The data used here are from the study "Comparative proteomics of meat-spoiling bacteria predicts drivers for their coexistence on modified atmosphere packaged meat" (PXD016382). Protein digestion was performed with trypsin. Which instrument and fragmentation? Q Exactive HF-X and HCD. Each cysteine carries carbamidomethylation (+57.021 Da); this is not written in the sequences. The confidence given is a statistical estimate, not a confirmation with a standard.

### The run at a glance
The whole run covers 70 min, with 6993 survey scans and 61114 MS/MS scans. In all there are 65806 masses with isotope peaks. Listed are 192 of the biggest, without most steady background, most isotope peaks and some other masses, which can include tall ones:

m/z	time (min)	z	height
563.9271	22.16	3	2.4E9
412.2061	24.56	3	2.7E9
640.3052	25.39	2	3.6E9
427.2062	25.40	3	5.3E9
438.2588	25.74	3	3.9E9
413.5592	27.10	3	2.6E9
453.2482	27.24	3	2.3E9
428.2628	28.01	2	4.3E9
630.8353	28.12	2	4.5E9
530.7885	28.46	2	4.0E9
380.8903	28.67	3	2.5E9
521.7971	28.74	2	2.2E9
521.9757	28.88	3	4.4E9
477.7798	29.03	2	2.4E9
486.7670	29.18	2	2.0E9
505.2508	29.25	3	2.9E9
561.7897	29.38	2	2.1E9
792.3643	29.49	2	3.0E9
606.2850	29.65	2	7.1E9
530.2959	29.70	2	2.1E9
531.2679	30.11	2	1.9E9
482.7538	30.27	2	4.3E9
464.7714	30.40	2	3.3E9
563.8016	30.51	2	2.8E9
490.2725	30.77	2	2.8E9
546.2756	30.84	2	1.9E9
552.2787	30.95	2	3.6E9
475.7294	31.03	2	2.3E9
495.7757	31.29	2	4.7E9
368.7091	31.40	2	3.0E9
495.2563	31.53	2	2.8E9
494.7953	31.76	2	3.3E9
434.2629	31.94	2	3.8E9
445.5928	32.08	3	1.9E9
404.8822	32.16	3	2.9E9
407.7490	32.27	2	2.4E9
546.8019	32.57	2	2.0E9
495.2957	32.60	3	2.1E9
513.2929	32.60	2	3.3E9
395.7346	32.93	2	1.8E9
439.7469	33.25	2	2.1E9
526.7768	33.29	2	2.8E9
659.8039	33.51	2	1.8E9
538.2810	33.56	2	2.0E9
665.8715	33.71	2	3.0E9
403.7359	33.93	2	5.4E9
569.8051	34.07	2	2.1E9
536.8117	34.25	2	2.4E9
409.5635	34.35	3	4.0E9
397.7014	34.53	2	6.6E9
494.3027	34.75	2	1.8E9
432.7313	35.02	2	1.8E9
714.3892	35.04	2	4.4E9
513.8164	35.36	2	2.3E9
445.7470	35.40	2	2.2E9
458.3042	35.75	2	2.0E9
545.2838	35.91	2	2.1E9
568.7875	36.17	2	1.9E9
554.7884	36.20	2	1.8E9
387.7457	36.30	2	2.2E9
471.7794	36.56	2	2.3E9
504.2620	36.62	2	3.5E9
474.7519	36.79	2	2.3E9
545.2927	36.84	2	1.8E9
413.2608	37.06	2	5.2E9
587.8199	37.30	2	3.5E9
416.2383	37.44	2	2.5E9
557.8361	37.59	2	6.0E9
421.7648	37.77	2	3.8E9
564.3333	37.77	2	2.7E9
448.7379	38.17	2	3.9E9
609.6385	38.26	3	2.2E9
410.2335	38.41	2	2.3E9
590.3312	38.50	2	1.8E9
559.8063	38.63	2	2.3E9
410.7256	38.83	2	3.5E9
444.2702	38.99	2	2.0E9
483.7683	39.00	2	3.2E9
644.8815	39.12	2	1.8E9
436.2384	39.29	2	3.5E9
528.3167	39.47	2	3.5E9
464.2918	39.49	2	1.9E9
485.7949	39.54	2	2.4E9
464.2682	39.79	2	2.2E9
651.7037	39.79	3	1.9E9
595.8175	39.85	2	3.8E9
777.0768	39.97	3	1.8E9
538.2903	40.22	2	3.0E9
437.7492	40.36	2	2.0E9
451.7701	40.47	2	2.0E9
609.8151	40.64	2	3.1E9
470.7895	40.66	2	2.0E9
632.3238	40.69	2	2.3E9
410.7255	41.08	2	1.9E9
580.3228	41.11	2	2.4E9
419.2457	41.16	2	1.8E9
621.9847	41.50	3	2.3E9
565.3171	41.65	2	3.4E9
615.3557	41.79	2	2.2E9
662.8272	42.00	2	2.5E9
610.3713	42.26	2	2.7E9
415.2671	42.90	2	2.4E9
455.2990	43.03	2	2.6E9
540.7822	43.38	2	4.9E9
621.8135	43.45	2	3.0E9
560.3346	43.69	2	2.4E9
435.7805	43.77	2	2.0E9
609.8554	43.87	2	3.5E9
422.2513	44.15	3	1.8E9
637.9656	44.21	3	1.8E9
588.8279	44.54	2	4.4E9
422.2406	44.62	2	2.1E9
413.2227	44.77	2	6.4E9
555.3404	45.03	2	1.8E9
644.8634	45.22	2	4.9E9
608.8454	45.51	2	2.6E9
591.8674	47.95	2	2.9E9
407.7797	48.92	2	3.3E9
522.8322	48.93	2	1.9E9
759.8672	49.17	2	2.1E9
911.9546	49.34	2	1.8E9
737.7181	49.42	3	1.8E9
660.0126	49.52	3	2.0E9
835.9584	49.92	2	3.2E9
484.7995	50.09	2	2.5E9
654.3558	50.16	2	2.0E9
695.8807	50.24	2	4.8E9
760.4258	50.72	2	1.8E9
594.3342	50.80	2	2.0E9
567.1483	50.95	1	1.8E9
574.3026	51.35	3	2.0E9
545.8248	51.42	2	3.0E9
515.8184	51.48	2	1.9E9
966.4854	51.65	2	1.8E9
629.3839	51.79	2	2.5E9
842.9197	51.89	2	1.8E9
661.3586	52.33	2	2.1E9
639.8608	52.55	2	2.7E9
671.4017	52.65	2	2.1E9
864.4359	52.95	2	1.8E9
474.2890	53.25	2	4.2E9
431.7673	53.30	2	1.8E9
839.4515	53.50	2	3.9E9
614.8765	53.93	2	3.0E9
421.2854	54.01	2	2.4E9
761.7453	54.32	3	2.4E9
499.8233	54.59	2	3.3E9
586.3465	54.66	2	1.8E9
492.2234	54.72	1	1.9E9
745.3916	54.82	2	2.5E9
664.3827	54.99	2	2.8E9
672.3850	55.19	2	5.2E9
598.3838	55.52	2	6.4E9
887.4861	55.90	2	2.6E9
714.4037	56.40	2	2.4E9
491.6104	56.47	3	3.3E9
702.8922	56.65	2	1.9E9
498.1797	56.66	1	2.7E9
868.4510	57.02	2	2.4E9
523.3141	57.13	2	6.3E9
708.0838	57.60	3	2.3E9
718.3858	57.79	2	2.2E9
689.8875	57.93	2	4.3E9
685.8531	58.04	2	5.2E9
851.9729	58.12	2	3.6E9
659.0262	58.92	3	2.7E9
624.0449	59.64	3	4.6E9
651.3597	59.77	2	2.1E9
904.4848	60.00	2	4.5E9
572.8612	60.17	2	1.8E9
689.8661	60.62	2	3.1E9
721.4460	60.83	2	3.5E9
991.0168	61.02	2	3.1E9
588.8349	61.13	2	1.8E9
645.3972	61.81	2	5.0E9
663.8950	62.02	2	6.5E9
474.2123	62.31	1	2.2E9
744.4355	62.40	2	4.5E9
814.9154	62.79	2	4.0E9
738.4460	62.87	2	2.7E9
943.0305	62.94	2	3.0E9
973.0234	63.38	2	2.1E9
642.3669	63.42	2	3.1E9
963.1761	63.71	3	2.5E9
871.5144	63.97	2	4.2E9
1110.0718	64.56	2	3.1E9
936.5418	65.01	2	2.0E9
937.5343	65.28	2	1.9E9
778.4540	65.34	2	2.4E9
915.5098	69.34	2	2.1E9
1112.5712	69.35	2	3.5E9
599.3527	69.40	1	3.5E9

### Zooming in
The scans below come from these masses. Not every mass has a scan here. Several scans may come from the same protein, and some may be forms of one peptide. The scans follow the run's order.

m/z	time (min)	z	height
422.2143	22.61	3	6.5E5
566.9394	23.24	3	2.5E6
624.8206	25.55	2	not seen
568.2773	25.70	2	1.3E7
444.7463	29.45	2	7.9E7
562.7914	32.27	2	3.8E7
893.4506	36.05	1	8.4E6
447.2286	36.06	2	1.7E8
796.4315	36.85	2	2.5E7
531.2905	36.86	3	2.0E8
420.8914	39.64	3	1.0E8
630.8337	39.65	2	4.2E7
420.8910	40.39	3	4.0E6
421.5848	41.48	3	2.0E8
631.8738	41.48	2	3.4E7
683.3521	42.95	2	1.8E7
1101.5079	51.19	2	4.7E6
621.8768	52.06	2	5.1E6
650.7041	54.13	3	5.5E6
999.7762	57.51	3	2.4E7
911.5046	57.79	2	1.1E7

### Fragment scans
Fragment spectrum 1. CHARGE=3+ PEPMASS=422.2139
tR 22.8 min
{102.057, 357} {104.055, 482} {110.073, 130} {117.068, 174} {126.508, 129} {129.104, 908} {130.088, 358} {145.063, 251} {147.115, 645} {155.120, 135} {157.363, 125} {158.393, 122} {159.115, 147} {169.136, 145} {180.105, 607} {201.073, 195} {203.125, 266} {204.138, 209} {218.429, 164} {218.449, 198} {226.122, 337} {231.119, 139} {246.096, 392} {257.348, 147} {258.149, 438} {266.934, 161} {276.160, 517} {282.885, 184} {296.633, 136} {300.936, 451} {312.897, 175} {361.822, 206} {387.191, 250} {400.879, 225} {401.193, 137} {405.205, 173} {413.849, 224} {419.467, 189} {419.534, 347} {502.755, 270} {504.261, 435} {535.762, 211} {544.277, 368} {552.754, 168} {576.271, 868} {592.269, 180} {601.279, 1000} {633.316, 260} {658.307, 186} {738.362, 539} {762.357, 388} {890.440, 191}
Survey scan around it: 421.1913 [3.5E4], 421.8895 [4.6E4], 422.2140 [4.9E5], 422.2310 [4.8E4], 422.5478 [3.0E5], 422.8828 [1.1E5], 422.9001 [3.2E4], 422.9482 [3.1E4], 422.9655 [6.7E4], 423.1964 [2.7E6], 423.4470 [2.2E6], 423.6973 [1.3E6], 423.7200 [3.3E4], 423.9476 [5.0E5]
Labelled peaks: 102.057 imm E, 104.055 imm M, 129.104 y1-H2O, 130.088 y1-NH3, 147.115 y1, 258.149 y2-H2O, 276.160 y2, 387.191 y3-H2O, 400.879 p-CH4SO³⁺, 405.205 y3, 502.755 y8²⁺, 504.261 y4, 544.277 y9-CH4SO²⁺, 576.271 y9²⁺, 633.316 y5, 762.357 y6, 890.440 y7
First choice: LM[Oxidation]NKEEVEEK, probability 99%
Source protein: Catabolite control protein A (ccpA, A0A4R9CF12)

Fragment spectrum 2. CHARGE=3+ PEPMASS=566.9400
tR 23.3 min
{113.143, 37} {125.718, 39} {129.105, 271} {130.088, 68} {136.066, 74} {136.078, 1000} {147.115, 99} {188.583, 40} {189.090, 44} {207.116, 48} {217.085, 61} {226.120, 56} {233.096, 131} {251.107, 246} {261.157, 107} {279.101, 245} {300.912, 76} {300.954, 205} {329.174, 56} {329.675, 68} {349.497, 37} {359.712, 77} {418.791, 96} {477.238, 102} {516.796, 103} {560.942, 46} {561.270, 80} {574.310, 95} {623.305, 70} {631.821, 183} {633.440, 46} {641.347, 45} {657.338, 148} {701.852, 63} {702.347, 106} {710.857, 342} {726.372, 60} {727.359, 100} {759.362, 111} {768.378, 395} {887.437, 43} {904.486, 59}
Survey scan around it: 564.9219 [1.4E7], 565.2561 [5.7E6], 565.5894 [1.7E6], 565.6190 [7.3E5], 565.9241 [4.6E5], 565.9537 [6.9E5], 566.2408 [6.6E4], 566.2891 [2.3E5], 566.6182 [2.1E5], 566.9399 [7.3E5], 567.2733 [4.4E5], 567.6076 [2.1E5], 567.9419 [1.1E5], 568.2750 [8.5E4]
Labelled peaks: no ion series assigned
First choice: unknown

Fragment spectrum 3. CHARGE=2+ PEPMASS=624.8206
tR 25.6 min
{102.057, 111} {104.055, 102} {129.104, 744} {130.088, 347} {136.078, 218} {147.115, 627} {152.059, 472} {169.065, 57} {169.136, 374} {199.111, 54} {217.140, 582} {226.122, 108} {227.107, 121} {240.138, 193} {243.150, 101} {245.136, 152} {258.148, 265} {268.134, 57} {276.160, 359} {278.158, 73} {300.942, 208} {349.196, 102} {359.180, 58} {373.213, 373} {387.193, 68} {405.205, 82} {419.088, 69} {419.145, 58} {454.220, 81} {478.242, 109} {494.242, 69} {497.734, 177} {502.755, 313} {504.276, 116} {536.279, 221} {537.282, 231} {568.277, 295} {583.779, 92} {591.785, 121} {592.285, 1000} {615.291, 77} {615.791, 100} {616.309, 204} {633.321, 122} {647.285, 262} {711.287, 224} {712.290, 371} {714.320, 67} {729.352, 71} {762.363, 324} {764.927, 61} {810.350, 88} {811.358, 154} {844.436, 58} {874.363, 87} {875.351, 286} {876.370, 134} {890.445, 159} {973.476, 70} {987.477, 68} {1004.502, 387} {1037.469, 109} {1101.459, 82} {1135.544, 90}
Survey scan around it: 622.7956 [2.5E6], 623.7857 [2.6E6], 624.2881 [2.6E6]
Compared with scan 1, the neutral mass is about 15.99 Da lighter. The peaks in common include that scan's y1, y2, y3, y5, y6 and y8²⁺. Shifted by that mass, divided by the ion's charge: scan 1's y9²⁺ to 568.277.
Labelled peaks: 102.057 imm E, 104.055 imm M, 129.104 y1-H2O, 130.088 y1-NH3, 147.115 y1, 217.140 a2, 245.136 b2, 258.148 y2-H2O, 276.160 y2, 359.180 b3, 387.193 y3-H2O, 405.205 y3, 478.242 b8-H2O²⁺, 494.242 y8-NH3²⁺, 502.755 y8²⁺, 504.276 y4, 568.277 y9²⁺, 616.309 p-NH3²⁺, 633.321 y5, 762.363 y6, 844.436 b7, 973.476 b8, 987.477 y8-NH3, 1004.502 y8, 1135.544 y9
First choice: LMNKEEVEEK, probability 99%
Source protein: Catabolite control protein A (ccpA, A0A4R9CF12)

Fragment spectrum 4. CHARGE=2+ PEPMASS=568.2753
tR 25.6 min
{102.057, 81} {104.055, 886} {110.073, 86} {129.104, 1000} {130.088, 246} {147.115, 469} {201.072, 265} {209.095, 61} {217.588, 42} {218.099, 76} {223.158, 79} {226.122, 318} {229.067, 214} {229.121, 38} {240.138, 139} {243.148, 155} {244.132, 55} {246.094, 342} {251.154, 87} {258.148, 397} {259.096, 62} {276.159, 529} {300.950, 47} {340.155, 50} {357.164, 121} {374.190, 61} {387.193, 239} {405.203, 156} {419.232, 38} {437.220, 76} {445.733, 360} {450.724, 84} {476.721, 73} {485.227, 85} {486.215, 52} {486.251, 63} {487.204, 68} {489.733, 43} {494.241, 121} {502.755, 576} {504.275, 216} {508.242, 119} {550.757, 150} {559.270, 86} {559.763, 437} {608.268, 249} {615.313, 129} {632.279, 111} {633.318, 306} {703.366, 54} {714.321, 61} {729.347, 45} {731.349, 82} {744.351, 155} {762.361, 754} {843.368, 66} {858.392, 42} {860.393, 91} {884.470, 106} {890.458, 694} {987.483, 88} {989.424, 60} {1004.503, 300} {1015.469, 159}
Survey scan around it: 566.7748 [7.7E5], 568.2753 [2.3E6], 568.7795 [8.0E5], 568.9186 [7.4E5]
Compared with scan 3, this peptide measures about 113.09 Da lighter. Shared peaks include that scan's y1, y2, y3, y4, y5, y6, y8 and y8²⁺. Shifted by that mass: that scan's b3 to 246.094 (b2 here), b7 to 731.349 (b6 here), b8 to 860.393 (b7 here).
Labelled peaks: 102.057 imm E, 104.055 imm M, 129.104 y1-H2O, 130.088 y1-NH3, 147.115 y1, 218.099 a2, 229.067 b2-NH3, 229.121 int(EV), 243.148 int(NK), 246.094 b2, 258.148 y2-H2O, 259.096 int(EE), 276.159 y2, 357.164 b3-NH3, 374.190 b3, 387.193 y3-H2O, 405.203 y3, 437.220 y7-NH3²⁺, 445.733 y7²⁺, 485.227 b4-H2O, 486.215 b8-H2O²⁺, 494.241 y8-NH3²⁺, 502.755 y8²⁺, 504.275 y4, 559.270 p-H2O²⁺, 559.763 p-NH3²⁺, 632.279 b5, 633.318 y5, 714.321 b6-NH3, 731.349 b6, 744.351 y6-H2O, 762.361 y6, 843.368 b7-NH3, 860.393 b7, 890.458 y7, 987.483 y8-NH3, 1004.503 y8
First choice: MNKEEVEEK, probability 99%
Source protein: Catabolite control protein A (ccpA, A0A4R9CF12)

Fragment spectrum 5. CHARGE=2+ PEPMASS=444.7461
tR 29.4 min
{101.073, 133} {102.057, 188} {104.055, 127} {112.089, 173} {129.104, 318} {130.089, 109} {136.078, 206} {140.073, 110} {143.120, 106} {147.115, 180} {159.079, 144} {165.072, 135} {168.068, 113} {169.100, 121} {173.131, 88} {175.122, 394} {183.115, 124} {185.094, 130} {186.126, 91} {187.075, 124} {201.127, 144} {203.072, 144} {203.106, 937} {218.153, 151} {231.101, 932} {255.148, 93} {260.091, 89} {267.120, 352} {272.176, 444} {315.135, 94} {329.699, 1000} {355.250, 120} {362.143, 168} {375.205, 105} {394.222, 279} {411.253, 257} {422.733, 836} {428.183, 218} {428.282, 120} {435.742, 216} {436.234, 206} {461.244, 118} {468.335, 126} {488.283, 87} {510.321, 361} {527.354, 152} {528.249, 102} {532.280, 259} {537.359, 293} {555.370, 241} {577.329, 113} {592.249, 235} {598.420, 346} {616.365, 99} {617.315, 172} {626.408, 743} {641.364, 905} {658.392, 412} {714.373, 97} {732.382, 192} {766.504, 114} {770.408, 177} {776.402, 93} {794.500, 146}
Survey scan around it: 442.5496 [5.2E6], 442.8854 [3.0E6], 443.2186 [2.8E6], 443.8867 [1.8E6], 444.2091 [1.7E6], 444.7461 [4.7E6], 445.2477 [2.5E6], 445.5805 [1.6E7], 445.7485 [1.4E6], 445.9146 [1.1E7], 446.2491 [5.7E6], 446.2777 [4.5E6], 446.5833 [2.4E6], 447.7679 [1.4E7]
Labelled peaks: 102.057 imm E, 104.055 imm M, 112.089 imm R-NH3, 175.122 y1, 203.106 a2, 231.101 b2, 255.148 y2-NH3, 272.176 y2, 329.699 y5²⁺, 362.143 b3, 394.222 y6²⁺, 411.253 y3-NH3, 428.282 y3, 435.742 p-H2O²⁺, 436.234 p-NH3²⁺, 510.321 y4-NH3, 527.354 y4, 617.315 b5, 641.364 y5-NH3, 658.392 y5, 714.373 b6, 770.408 y6-NH3
First choice: TEMVRPR, probability 95%
Source protein: Catabolite control protein A (ccpA, A0A4R9CF12)

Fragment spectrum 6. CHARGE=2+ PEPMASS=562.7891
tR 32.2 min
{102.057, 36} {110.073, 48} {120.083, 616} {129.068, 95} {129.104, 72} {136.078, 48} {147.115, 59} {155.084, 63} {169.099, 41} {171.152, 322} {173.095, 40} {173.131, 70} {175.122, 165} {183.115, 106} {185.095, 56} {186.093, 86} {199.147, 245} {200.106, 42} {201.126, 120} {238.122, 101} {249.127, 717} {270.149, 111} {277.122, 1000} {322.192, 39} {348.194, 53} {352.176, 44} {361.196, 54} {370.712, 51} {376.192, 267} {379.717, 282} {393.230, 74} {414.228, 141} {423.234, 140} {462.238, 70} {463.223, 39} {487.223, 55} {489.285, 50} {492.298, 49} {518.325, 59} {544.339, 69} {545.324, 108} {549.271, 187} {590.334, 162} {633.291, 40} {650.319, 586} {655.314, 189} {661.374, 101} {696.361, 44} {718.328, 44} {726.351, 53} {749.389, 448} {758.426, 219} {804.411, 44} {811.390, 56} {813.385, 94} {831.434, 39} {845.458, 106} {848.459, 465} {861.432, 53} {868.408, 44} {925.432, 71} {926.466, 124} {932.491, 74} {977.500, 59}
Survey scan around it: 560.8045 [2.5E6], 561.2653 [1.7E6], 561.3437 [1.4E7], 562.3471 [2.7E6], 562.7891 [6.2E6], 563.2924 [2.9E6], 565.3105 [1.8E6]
Labelled peaks: 102.057 imm E, 120.083 imm F, 129.104 y1-H2O, 147.115 y1, 171.152 int(VV-CO), 173.131 int(VT-CO), 183.115 int(VT-H2O), 199.147 int(VV), 201.126 int(VT), 249.127 a2, 277.122 b2, 348.194 y3, 376.192 b3, 462.238 y4, 549.271 y5, 633.291 y6-NH3, 650.319 y6, 749.389 y7, 831.434 y8-NH3, 848.459 y8, 977.500 y9
First choice: FEVVTSNNSK, probability 99%
Source protein: Catabolite control protein A (ccpA, A0A4R9CF12)

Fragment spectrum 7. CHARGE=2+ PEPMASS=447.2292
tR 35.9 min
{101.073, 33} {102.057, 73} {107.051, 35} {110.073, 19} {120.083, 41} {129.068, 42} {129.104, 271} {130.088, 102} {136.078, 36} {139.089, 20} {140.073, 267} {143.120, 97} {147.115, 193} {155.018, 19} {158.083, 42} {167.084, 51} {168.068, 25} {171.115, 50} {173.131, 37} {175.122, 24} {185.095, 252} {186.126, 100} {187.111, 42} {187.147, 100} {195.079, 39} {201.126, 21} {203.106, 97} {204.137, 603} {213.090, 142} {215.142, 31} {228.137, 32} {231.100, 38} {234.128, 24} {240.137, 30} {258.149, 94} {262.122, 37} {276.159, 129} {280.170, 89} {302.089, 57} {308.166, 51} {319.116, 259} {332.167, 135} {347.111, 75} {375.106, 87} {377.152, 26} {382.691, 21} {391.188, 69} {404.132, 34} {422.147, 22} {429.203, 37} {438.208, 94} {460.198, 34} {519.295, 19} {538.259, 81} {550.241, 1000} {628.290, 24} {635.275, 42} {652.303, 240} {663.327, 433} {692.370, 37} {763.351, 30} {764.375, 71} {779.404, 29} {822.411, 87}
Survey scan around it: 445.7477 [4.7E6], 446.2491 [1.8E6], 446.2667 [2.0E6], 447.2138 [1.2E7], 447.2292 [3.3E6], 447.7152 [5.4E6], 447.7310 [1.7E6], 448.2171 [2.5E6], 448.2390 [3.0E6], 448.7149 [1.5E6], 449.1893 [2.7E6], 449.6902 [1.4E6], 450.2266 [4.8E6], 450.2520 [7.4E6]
Labelled peaks: 101.073 a2, 102.057 imm E, 120.083 imm F, 129.068 b2, 129.104 y1-H2O, 130.088 y1-NH3, 147.115 y1, 258.149 y2-H2O, 276.159 y2, 391.188 y3, 538.259 y4, 635.275 y5-NH3, 652.303 y5, 822.411 y7
First choice: AGINFDEK, probability 99%
Source protein: Catabolite control protein A (ccpA, A0A4R9CF12)

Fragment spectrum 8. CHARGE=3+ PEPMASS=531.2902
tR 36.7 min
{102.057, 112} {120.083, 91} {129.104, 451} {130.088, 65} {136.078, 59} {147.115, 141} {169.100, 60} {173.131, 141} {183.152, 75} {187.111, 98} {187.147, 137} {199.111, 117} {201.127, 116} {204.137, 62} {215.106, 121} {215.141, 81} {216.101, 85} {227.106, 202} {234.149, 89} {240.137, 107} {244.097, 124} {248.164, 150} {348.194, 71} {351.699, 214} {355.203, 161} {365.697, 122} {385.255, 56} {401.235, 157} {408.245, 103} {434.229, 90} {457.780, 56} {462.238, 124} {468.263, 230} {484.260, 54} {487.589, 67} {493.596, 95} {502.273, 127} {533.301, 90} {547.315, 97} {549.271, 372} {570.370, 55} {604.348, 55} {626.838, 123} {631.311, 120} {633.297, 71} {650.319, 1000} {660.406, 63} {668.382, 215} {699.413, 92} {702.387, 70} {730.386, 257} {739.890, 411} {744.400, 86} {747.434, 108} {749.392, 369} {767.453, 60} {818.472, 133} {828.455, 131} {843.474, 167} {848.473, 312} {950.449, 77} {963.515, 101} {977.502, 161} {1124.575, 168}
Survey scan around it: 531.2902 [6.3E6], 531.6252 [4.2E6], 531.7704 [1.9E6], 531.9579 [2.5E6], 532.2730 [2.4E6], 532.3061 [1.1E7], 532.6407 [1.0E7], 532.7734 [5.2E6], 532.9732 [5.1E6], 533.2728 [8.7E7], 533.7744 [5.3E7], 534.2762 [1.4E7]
Against scan 6, this peptide measures about 467.29 Da heavier. Recurring here: scan 6's y1, y3, y4, y5, y6, y7 and y9. Moved by the same mass: scan 6's b2 to 744.400 (b6 here), b3 to 843.474 (b7 here).
Labelled peaks: 102.057 imm E, 120.083 imm F, 129.104 y1-H2O, 130.088 y1-NH3, 147.115 y1, 183.152 a2, 234.149 y2, 348.194 y3, 355.203 int(PEK), 462.238 y4, 493.596 y13³⁺, 502.273 int(PEKF), 549.271 y5, 626.838 y11²⁺, 633.297 y6-NH3, 650.319 y6, 730.386 int(PEKFEV), 739.890 y13²⁺, 744.400 b6, 749.392 y7, 843.474 b7, 977.502 y9, 1124.575 y10
First choice: IPEKFEVVTSNNSK, probability 99%
Source protein: Catabolite control protein A (ccpA, A0A4R9CF12)
Further peaks fit a co-eluting peptide: VDSTILGTEK (2+, m/z 531.79): 215.106 b2, 434.229 y4, 547.315 y5, 660.406 y6, 963.515 y9

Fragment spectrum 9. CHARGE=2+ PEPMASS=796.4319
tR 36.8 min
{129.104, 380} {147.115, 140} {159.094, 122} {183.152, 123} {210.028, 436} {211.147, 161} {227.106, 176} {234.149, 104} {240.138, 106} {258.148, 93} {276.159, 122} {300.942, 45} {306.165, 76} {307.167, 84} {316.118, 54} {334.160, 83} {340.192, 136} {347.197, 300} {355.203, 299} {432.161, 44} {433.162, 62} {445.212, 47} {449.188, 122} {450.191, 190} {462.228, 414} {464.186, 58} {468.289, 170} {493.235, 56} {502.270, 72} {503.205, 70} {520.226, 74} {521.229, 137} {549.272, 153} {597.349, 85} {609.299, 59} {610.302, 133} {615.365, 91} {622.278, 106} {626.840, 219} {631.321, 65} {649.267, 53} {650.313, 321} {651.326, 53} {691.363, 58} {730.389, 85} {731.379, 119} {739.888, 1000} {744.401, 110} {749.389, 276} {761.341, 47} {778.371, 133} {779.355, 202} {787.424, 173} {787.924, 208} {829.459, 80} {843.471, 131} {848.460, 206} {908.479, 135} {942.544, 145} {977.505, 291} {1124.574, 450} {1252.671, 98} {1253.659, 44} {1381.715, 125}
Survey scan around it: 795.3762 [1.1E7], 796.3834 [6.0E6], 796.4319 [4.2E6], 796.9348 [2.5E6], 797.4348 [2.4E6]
The same neutral mass as scan 8, at another charge and at about the same time. The peaks in common include that scan's y2, y5, y6, y7, y9, y10, y11²⁺ and y13²⁺.
Labelled peaks: 129.104 y1-H2O, 147.115 y1, 183.152 a2, 211.147 b2, 227.106 int(PE), 234.149 y2, 240.138 int(EK-H2O), 258.148 int(EK), 340.192 b3, 355.203 int(PEK), 445.212 y4-NH3, 468.289 b4, 502.270 int(PEKF), 549.272 y5, 597.349 b5-H2O, 615.365 b5, 626.840 y11²⁺, 631.321 int(PEKFE), 650.313 y6, 691.363 y12²⁺, 730.389 int(PEKFEV), 731.379 y7-H2O, 739.888 y13²⁺, 744.401 b6, 749.389 y7, 787.424 p-H2O²⁺, 787.924 p-NH3²⁺, 843.471 b7, 848.460 y8, 942.544 b8, 977.505 y9, 1124.574 y10, 1252.671 y11, 1381.715 y12
First choice: IPEKFEVVTSNNSK, probability 99%
Source protein: Catabolite control protein A (ccpA, A0A4R9CF12)

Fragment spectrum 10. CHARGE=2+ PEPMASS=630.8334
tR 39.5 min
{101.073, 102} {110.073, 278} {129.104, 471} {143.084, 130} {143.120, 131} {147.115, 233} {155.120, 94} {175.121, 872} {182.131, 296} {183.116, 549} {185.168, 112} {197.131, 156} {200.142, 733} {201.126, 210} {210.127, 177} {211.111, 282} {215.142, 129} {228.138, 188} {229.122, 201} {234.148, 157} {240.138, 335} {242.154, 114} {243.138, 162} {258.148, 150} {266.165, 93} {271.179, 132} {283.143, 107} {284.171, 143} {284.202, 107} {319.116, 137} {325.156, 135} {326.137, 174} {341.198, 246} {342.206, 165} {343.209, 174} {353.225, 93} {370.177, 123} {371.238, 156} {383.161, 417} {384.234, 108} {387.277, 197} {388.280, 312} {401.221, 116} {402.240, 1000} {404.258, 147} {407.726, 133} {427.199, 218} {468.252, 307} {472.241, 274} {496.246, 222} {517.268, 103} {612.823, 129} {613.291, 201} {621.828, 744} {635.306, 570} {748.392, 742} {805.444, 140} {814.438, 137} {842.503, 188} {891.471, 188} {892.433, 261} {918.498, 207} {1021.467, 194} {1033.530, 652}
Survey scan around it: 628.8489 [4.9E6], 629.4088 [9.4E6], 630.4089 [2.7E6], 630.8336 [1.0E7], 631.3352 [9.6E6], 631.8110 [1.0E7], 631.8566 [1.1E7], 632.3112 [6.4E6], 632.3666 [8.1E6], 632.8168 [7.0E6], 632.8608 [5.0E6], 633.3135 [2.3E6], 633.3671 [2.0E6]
Labelled peaks: 101.073 a1, 110.073 imm H, 129.104 y1-H2O, 147.115 y1, 200.142 a2, 210.127 b2-H2O, 211.111 b2-NH3, 228.138 b2, 266.165 y2-H2O, 284.202 int(GII), 325.156 b3-H2O, 326.137 b3-NH3, 341.198 y3, 383.161 b4-NH3, 472.241 y4, 496.246 b5-NH3, 517.268 y9²⁺, 621.828 p-H2O²⁺, 635.306 y5, 748.392 y6, 918.498 y8, 1033.530 y9
First choice: QVDGIIYMGHK, probability 99%
Source protein: Catabolite control protein A (ccpA, A0A4R9CF12)

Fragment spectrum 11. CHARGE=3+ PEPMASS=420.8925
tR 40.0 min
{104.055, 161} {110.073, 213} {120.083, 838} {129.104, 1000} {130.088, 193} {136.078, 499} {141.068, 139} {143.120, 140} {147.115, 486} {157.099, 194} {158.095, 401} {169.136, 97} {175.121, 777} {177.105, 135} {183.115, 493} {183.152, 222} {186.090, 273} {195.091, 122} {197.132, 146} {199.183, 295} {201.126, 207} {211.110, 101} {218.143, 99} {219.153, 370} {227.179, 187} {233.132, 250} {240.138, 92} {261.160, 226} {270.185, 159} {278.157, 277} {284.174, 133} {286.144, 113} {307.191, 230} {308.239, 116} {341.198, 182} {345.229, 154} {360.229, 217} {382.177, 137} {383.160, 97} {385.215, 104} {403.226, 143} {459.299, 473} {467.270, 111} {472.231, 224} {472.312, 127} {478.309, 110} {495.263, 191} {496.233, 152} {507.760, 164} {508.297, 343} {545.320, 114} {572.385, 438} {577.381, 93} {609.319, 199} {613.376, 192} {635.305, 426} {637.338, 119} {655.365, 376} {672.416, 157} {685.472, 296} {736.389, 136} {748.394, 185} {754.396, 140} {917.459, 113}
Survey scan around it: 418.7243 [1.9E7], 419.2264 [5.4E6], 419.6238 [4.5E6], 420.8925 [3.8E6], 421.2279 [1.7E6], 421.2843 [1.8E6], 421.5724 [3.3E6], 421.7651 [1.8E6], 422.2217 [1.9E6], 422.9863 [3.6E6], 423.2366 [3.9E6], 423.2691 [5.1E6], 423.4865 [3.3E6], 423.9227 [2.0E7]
The same neutral mass as scan 10, in a different charge state and at about the same time. Recurring here: that scan's y1, y3, y4, y5 and y6.
Labelled peaks: 104.055 imm M, 110.073 imm H, 129.104 y1-H2O, 130.088 y1-NH3, 136.078 imm Y, 147.115 y1, 211.110 b2-NH3, 284.174 y2, 286.144 int(DGI), 341.198 y3, 382.177 b4-H2O, 383.160 b4-NH3, 385.215 int(VDGI), 472.231 y4, 495.263 b5-H2O, 635.305 y5, 748.394 y6
First choice: QVDGIIYMGHK, probability 99%
Source protein: Catabolite control protein A (ccpA, A0A4R9CF12)
Further peaks fit a co-eluting peptide: GVIIVVNK (2+, m/z 421.29): 157.099 b2, 261.160 y2, 270.185 b3, 360.229 y3, 459.299 y4, 572.385 y5, 685.472 y6

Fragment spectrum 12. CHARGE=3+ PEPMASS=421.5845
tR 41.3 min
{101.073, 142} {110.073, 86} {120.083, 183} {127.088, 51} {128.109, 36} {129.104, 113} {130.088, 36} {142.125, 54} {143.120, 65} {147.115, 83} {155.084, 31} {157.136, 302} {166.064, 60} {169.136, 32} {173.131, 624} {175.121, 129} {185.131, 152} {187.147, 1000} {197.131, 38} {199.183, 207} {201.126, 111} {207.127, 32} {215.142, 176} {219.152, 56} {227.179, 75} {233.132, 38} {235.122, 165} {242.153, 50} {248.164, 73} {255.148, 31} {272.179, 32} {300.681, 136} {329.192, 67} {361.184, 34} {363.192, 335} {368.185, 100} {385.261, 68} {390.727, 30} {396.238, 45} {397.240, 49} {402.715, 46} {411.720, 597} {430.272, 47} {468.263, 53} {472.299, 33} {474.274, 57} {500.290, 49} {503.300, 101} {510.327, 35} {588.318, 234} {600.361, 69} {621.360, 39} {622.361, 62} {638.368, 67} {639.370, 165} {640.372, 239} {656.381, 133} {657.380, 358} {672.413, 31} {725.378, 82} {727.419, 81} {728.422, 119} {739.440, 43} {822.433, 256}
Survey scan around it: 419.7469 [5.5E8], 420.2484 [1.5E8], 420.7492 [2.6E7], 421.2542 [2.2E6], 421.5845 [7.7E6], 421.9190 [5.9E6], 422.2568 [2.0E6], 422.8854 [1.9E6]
Labelled peaks: 110.073 imm H, 175.121 y1, 187.147 a2, 197.131 b2-H2O, 215.142 b2, 361.184 y3, 363.192 y6²⁺, 402.715 y7-H2O²⁺, 411.720 y7²⁺, 468.263 y8²⁺, 474.274 y4, 588.318 y5, 725.378 y6, 822.433 y7
First choice: TIILPHNIADR, probability 99%
Source protein: Catabolite control protein A (ccpA, A0A4R9CF12)
Further peaks fit a co-eluting peptide: IAGVDIPR (2+, m/z 420.76): 185.131 b2, 242.153 b3, 385.261 y3, 500.290 y4, 656.381 y6, 727.419 y7

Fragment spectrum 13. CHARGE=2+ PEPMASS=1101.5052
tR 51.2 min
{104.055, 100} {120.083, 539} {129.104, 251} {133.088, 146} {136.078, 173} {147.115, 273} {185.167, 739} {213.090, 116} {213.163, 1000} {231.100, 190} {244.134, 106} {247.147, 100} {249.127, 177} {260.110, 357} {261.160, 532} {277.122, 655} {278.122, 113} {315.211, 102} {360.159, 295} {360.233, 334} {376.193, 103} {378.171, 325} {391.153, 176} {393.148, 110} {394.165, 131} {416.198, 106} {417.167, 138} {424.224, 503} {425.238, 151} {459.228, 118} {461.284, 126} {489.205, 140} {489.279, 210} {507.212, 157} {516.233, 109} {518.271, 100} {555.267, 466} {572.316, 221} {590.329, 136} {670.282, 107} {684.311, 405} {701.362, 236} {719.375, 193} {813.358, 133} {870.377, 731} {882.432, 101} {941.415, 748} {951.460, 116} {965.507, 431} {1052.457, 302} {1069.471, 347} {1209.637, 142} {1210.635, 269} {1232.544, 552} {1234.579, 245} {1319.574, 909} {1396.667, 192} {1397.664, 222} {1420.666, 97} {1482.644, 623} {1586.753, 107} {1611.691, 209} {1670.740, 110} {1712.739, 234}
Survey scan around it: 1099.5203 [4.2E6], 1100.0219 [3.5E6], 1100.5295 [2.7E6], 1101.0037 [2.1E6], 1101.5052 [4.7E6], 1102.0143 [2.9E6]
Labelled peaks: 104.055 imm M, 120.083 imm F, 129.104 y1-H2O, 136.078 imm Y, 147.115 y1, 185.167 a2, 213.090 int(ET-H2O), 213.163 b2, 231.100 int(ET), 244.134 y2-NH3, 247.147 int(VF), 249.127 int(FE-CO), 261.160 y2, 277.122 int(FE), 360.159 int(FET-H2O), 360.233 b3, 376.193 int(VFE), 378.171 int(FET), 394.165 int(TEY), 424.224 y3, 461.284 a4, 489.279 b4, 555.267 y4, 572.316 b5-H2O, 590.329 b5, 684.311 y5, 701.362 b6-H2O, 719.375 b6, 813.358 y6, 870.377 y7, 882.432 b7, 941.415 y8, 951.460 b8-H2O, 1052.457 y9-NH3, 1069.471 y9, 1232.544 y10, 1319.574 y11, 1482.644 y12, 1611.691 y13, 1712.739 y14
First choice: LVFETEYSYQAGEEMYNK picked at isotope +1, probability 99%
Source protein: Catabolite control protein A (ccpA, A0A4R9CF12)

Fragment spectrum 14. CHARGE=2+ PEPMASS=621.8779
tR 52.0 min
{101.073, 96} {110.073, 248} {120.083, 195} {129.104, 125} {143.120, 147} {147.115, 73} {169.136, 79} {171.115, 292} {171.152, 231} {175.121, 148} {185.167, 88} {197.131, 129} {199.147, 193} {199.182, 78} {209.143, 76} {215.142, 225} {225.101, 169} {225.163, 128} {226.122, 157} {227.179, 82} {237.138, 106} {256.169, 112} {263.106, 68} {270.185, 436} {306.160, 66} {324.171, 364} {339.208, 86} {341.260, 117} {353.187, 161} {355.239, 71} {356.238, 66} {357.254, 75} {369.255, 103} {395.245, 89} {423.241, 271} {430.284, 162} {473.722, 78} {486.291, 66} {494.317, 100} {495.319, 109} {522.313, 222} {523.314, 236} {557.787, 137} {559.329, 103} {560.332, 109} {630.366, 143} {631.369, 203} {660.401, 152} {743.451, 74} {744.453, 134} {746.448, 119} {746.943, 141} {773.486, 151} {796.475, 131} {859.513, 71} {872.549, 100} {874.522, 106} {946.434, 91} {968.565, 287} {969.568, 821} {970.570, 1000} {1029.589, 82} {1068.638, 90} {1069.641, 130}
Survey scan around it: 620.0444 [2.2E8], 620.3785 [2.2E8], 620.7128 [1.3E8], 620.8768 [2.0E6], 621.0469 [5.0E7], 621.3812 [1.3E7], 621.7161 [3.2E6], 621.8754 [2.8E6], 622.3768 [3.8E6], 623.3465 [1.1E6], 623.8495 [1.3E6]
Labelled peaks: 147.115 y1, 215.142 a2, 353.187 b3-H2O, 660.401 y6, 773.486 y7, 872.549 y8
First choice: EIQVLN[Deamidated]TLLAK, probability 55%; none of these, probability 45%
Source protein: Catabolite control protein A (ccpA, A0A4R9CF12), if the peptide is right

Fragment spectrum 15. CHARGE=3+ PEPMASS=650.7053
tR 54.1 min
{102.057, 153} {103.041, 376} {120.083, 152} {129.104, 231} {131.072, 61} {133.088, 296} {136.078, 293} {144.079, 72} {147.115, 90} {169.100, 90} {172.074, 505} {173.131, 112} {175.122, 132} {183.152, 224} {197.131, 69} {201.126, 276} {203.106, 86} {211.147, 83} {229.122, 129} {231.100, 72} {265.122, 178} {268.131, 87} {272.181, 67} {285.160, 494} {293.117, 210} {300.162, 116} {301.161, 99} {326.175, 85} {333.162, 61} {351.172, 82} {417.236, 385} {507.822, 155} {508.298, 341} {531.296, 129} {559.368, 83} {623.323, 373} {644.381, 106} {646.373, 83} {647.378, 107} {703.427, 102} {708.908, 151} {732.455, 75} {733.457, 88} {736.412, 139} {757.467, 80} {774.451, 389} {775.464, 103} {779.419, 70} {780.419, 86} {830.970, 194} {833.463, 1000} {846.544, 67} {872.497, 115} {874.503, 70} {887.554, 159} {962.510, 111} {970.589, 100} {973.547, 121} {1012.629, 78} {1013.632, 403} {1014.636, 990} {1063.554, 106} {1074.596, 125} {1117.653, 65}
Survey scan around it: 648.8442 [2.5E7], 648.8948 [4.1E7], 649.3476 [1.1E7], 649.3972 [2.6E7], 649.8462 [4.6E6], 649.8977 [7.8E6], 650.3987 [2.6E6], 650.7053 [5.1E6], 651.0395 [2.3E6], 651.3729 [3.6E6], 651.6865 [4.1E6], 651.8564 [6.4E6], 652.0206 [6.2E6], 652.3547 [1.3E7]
Labelled peaks: 102.057 imm E, 120.083 imm F, 136.078 imm Y, 175.122 y1, 326.175 int(PIN[Deamidated]), 417.236 y7²⁺, 508.298 y4, 559.368 b5, 623.323 y5, 703.427 b7, 736.412 y6, 833.463 y7, 887.554 b9, 962.510 y8, 970.589 b10-H2O, 1063.554 y9, 1117.653 b11
First choice: KIAFVSGALTEPIN[Deamidated]GIYR, probability 99%
Source protein: Catabolite control protein A (ccpA, A0A4R9CF12)

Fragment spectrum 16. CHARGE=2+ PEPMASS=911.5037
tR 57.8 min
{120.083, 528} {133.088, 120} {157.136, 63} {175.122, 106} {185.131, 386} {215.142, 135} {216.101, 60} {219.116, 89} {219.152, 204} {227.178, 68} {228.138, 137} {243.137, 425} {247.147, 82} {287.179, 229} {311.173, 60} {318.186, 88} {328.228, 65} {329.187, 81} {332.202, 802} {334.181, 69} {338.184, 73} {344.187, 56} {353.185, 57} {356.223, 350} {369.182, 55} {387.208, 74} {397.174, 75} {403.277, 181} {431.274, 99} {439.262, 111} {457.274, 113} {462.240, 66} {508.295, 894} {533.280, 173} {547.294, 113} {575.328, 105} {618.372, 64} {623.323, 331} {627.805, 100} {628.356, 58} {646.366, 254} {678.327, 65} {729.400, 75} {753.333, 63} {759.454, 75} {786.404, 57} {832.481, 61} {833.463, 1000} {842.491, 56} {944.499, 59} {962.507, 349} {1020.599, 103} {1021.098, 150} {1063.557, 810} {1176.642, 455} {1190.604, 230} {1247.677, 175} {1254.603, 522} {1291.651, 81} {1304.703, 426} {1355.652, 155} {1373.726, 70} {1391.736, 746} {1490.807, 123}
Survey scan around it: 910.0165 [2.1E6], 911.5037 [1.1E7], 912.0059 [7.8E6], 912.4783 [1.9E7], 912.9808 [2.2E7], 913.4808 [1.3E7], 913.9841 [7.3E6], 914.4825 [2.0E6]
Compared with scan 15, the neutral mass is about 128.10 Da lighter. Shared peaks include scan 15's y1, y4, y5, y7, y8 and y9. Shifted by that mass: that scan's b5 to 431.274 (b4 here), b7 to 575.328 (b6 here), b9 to 759.454 (b8 here).
Labelled peaks: 120.083 imm F, 157.136 a2, 175.122 y1, 185.131 b2, 215.142 int(LT), 216.101 int(SGA), 219.116 int(AF), 219.152 int(FV-CO), 247.147 int(FV), 318.186 int(AFV), 329.187 int(SGAL), 332.202 b3, 334.181 int(FVS), 338.184 y2, 344.187 int(LTE), 403.277 a4, 431.274 b4, 508.295 y4, 575.328 b6, 618.372 a7, 623.323 y5, 628.356 b7-H2O, 646.366 b7, 759.454 b8, 833.463 y7, 842.491 b9-H2O, 944.499 y8-H2O, 962.507 y8, 1063.557 y9, 1176.642 y10, 1247.677 y11, 1304.703 y12, 1373.726 y13-H2O, 1391.736 y13, 1490.807 y14
First choice: IAFVSGALTEPIN[Deamidated]GIYR, probability 99%
Source protein: Catabolite control protein A (ccpA, A0A4R9CF12)

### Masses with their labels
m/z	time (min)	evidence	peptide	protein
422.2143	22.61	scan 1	LM[Oxidation]NKEEVEEK	ccpA
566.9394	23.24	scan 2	no label	-
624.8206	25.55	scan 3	LMNKEEVEEK	ccpA
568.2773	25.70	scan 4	MNKEEVEEK	ccpA
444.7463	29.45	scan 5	TEMVRPR	ccpA
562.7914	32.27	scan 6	FEVVTSNNSK	ccpA
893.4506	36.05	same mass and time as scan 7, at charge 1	AGINFDEK	ccpA
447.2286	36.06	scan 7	AGINFDEK	ccpA
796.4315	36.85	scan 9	IPEKFEVVTSNNSK	ccpA
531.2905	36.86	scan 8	IPEKFEVVTSNNSK	ccpA
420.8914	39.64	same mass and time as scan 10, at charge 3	QVDGIIYMGHK	ccpA
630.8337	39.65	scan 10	QVDGIIYMGHK	ccpA
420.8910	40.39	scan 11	QVDGIIYMGHK	ccpA
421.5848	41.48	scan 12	TIILPHNIADR	ccpA
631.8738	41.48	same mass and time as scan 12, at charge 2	TIILPHNIADR	ccpA
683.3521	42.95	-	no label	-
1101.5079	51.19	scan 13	LVFETEYSYQAGEEMYNK picked at isotope +1	ccpA
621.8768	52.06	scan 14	EIQVLN[Deamidated]TLLAK (uncertain)	ccpA, if the peptide is right
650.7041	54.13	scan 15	KIAFVSGALTEPIN[Deamidated]GIYR	ccpA
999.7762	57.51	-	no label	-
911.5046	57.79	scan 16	IAFVSGALTEPIN[Deamidated]GIYR	ccpA

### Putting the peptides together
- Scans 1, 3, 4, 5, 6, 7, 8, 9, 10, 11, 12, 13, 15 and 16: 11 peptides of Catabolite control protein A (ccpA, A0A4R9CF12). These scans cover residues 119-129, 182-199, 210-235, 266-279, 281-287 and 309-329 of its 334 residues. Scan 14 may belong here too.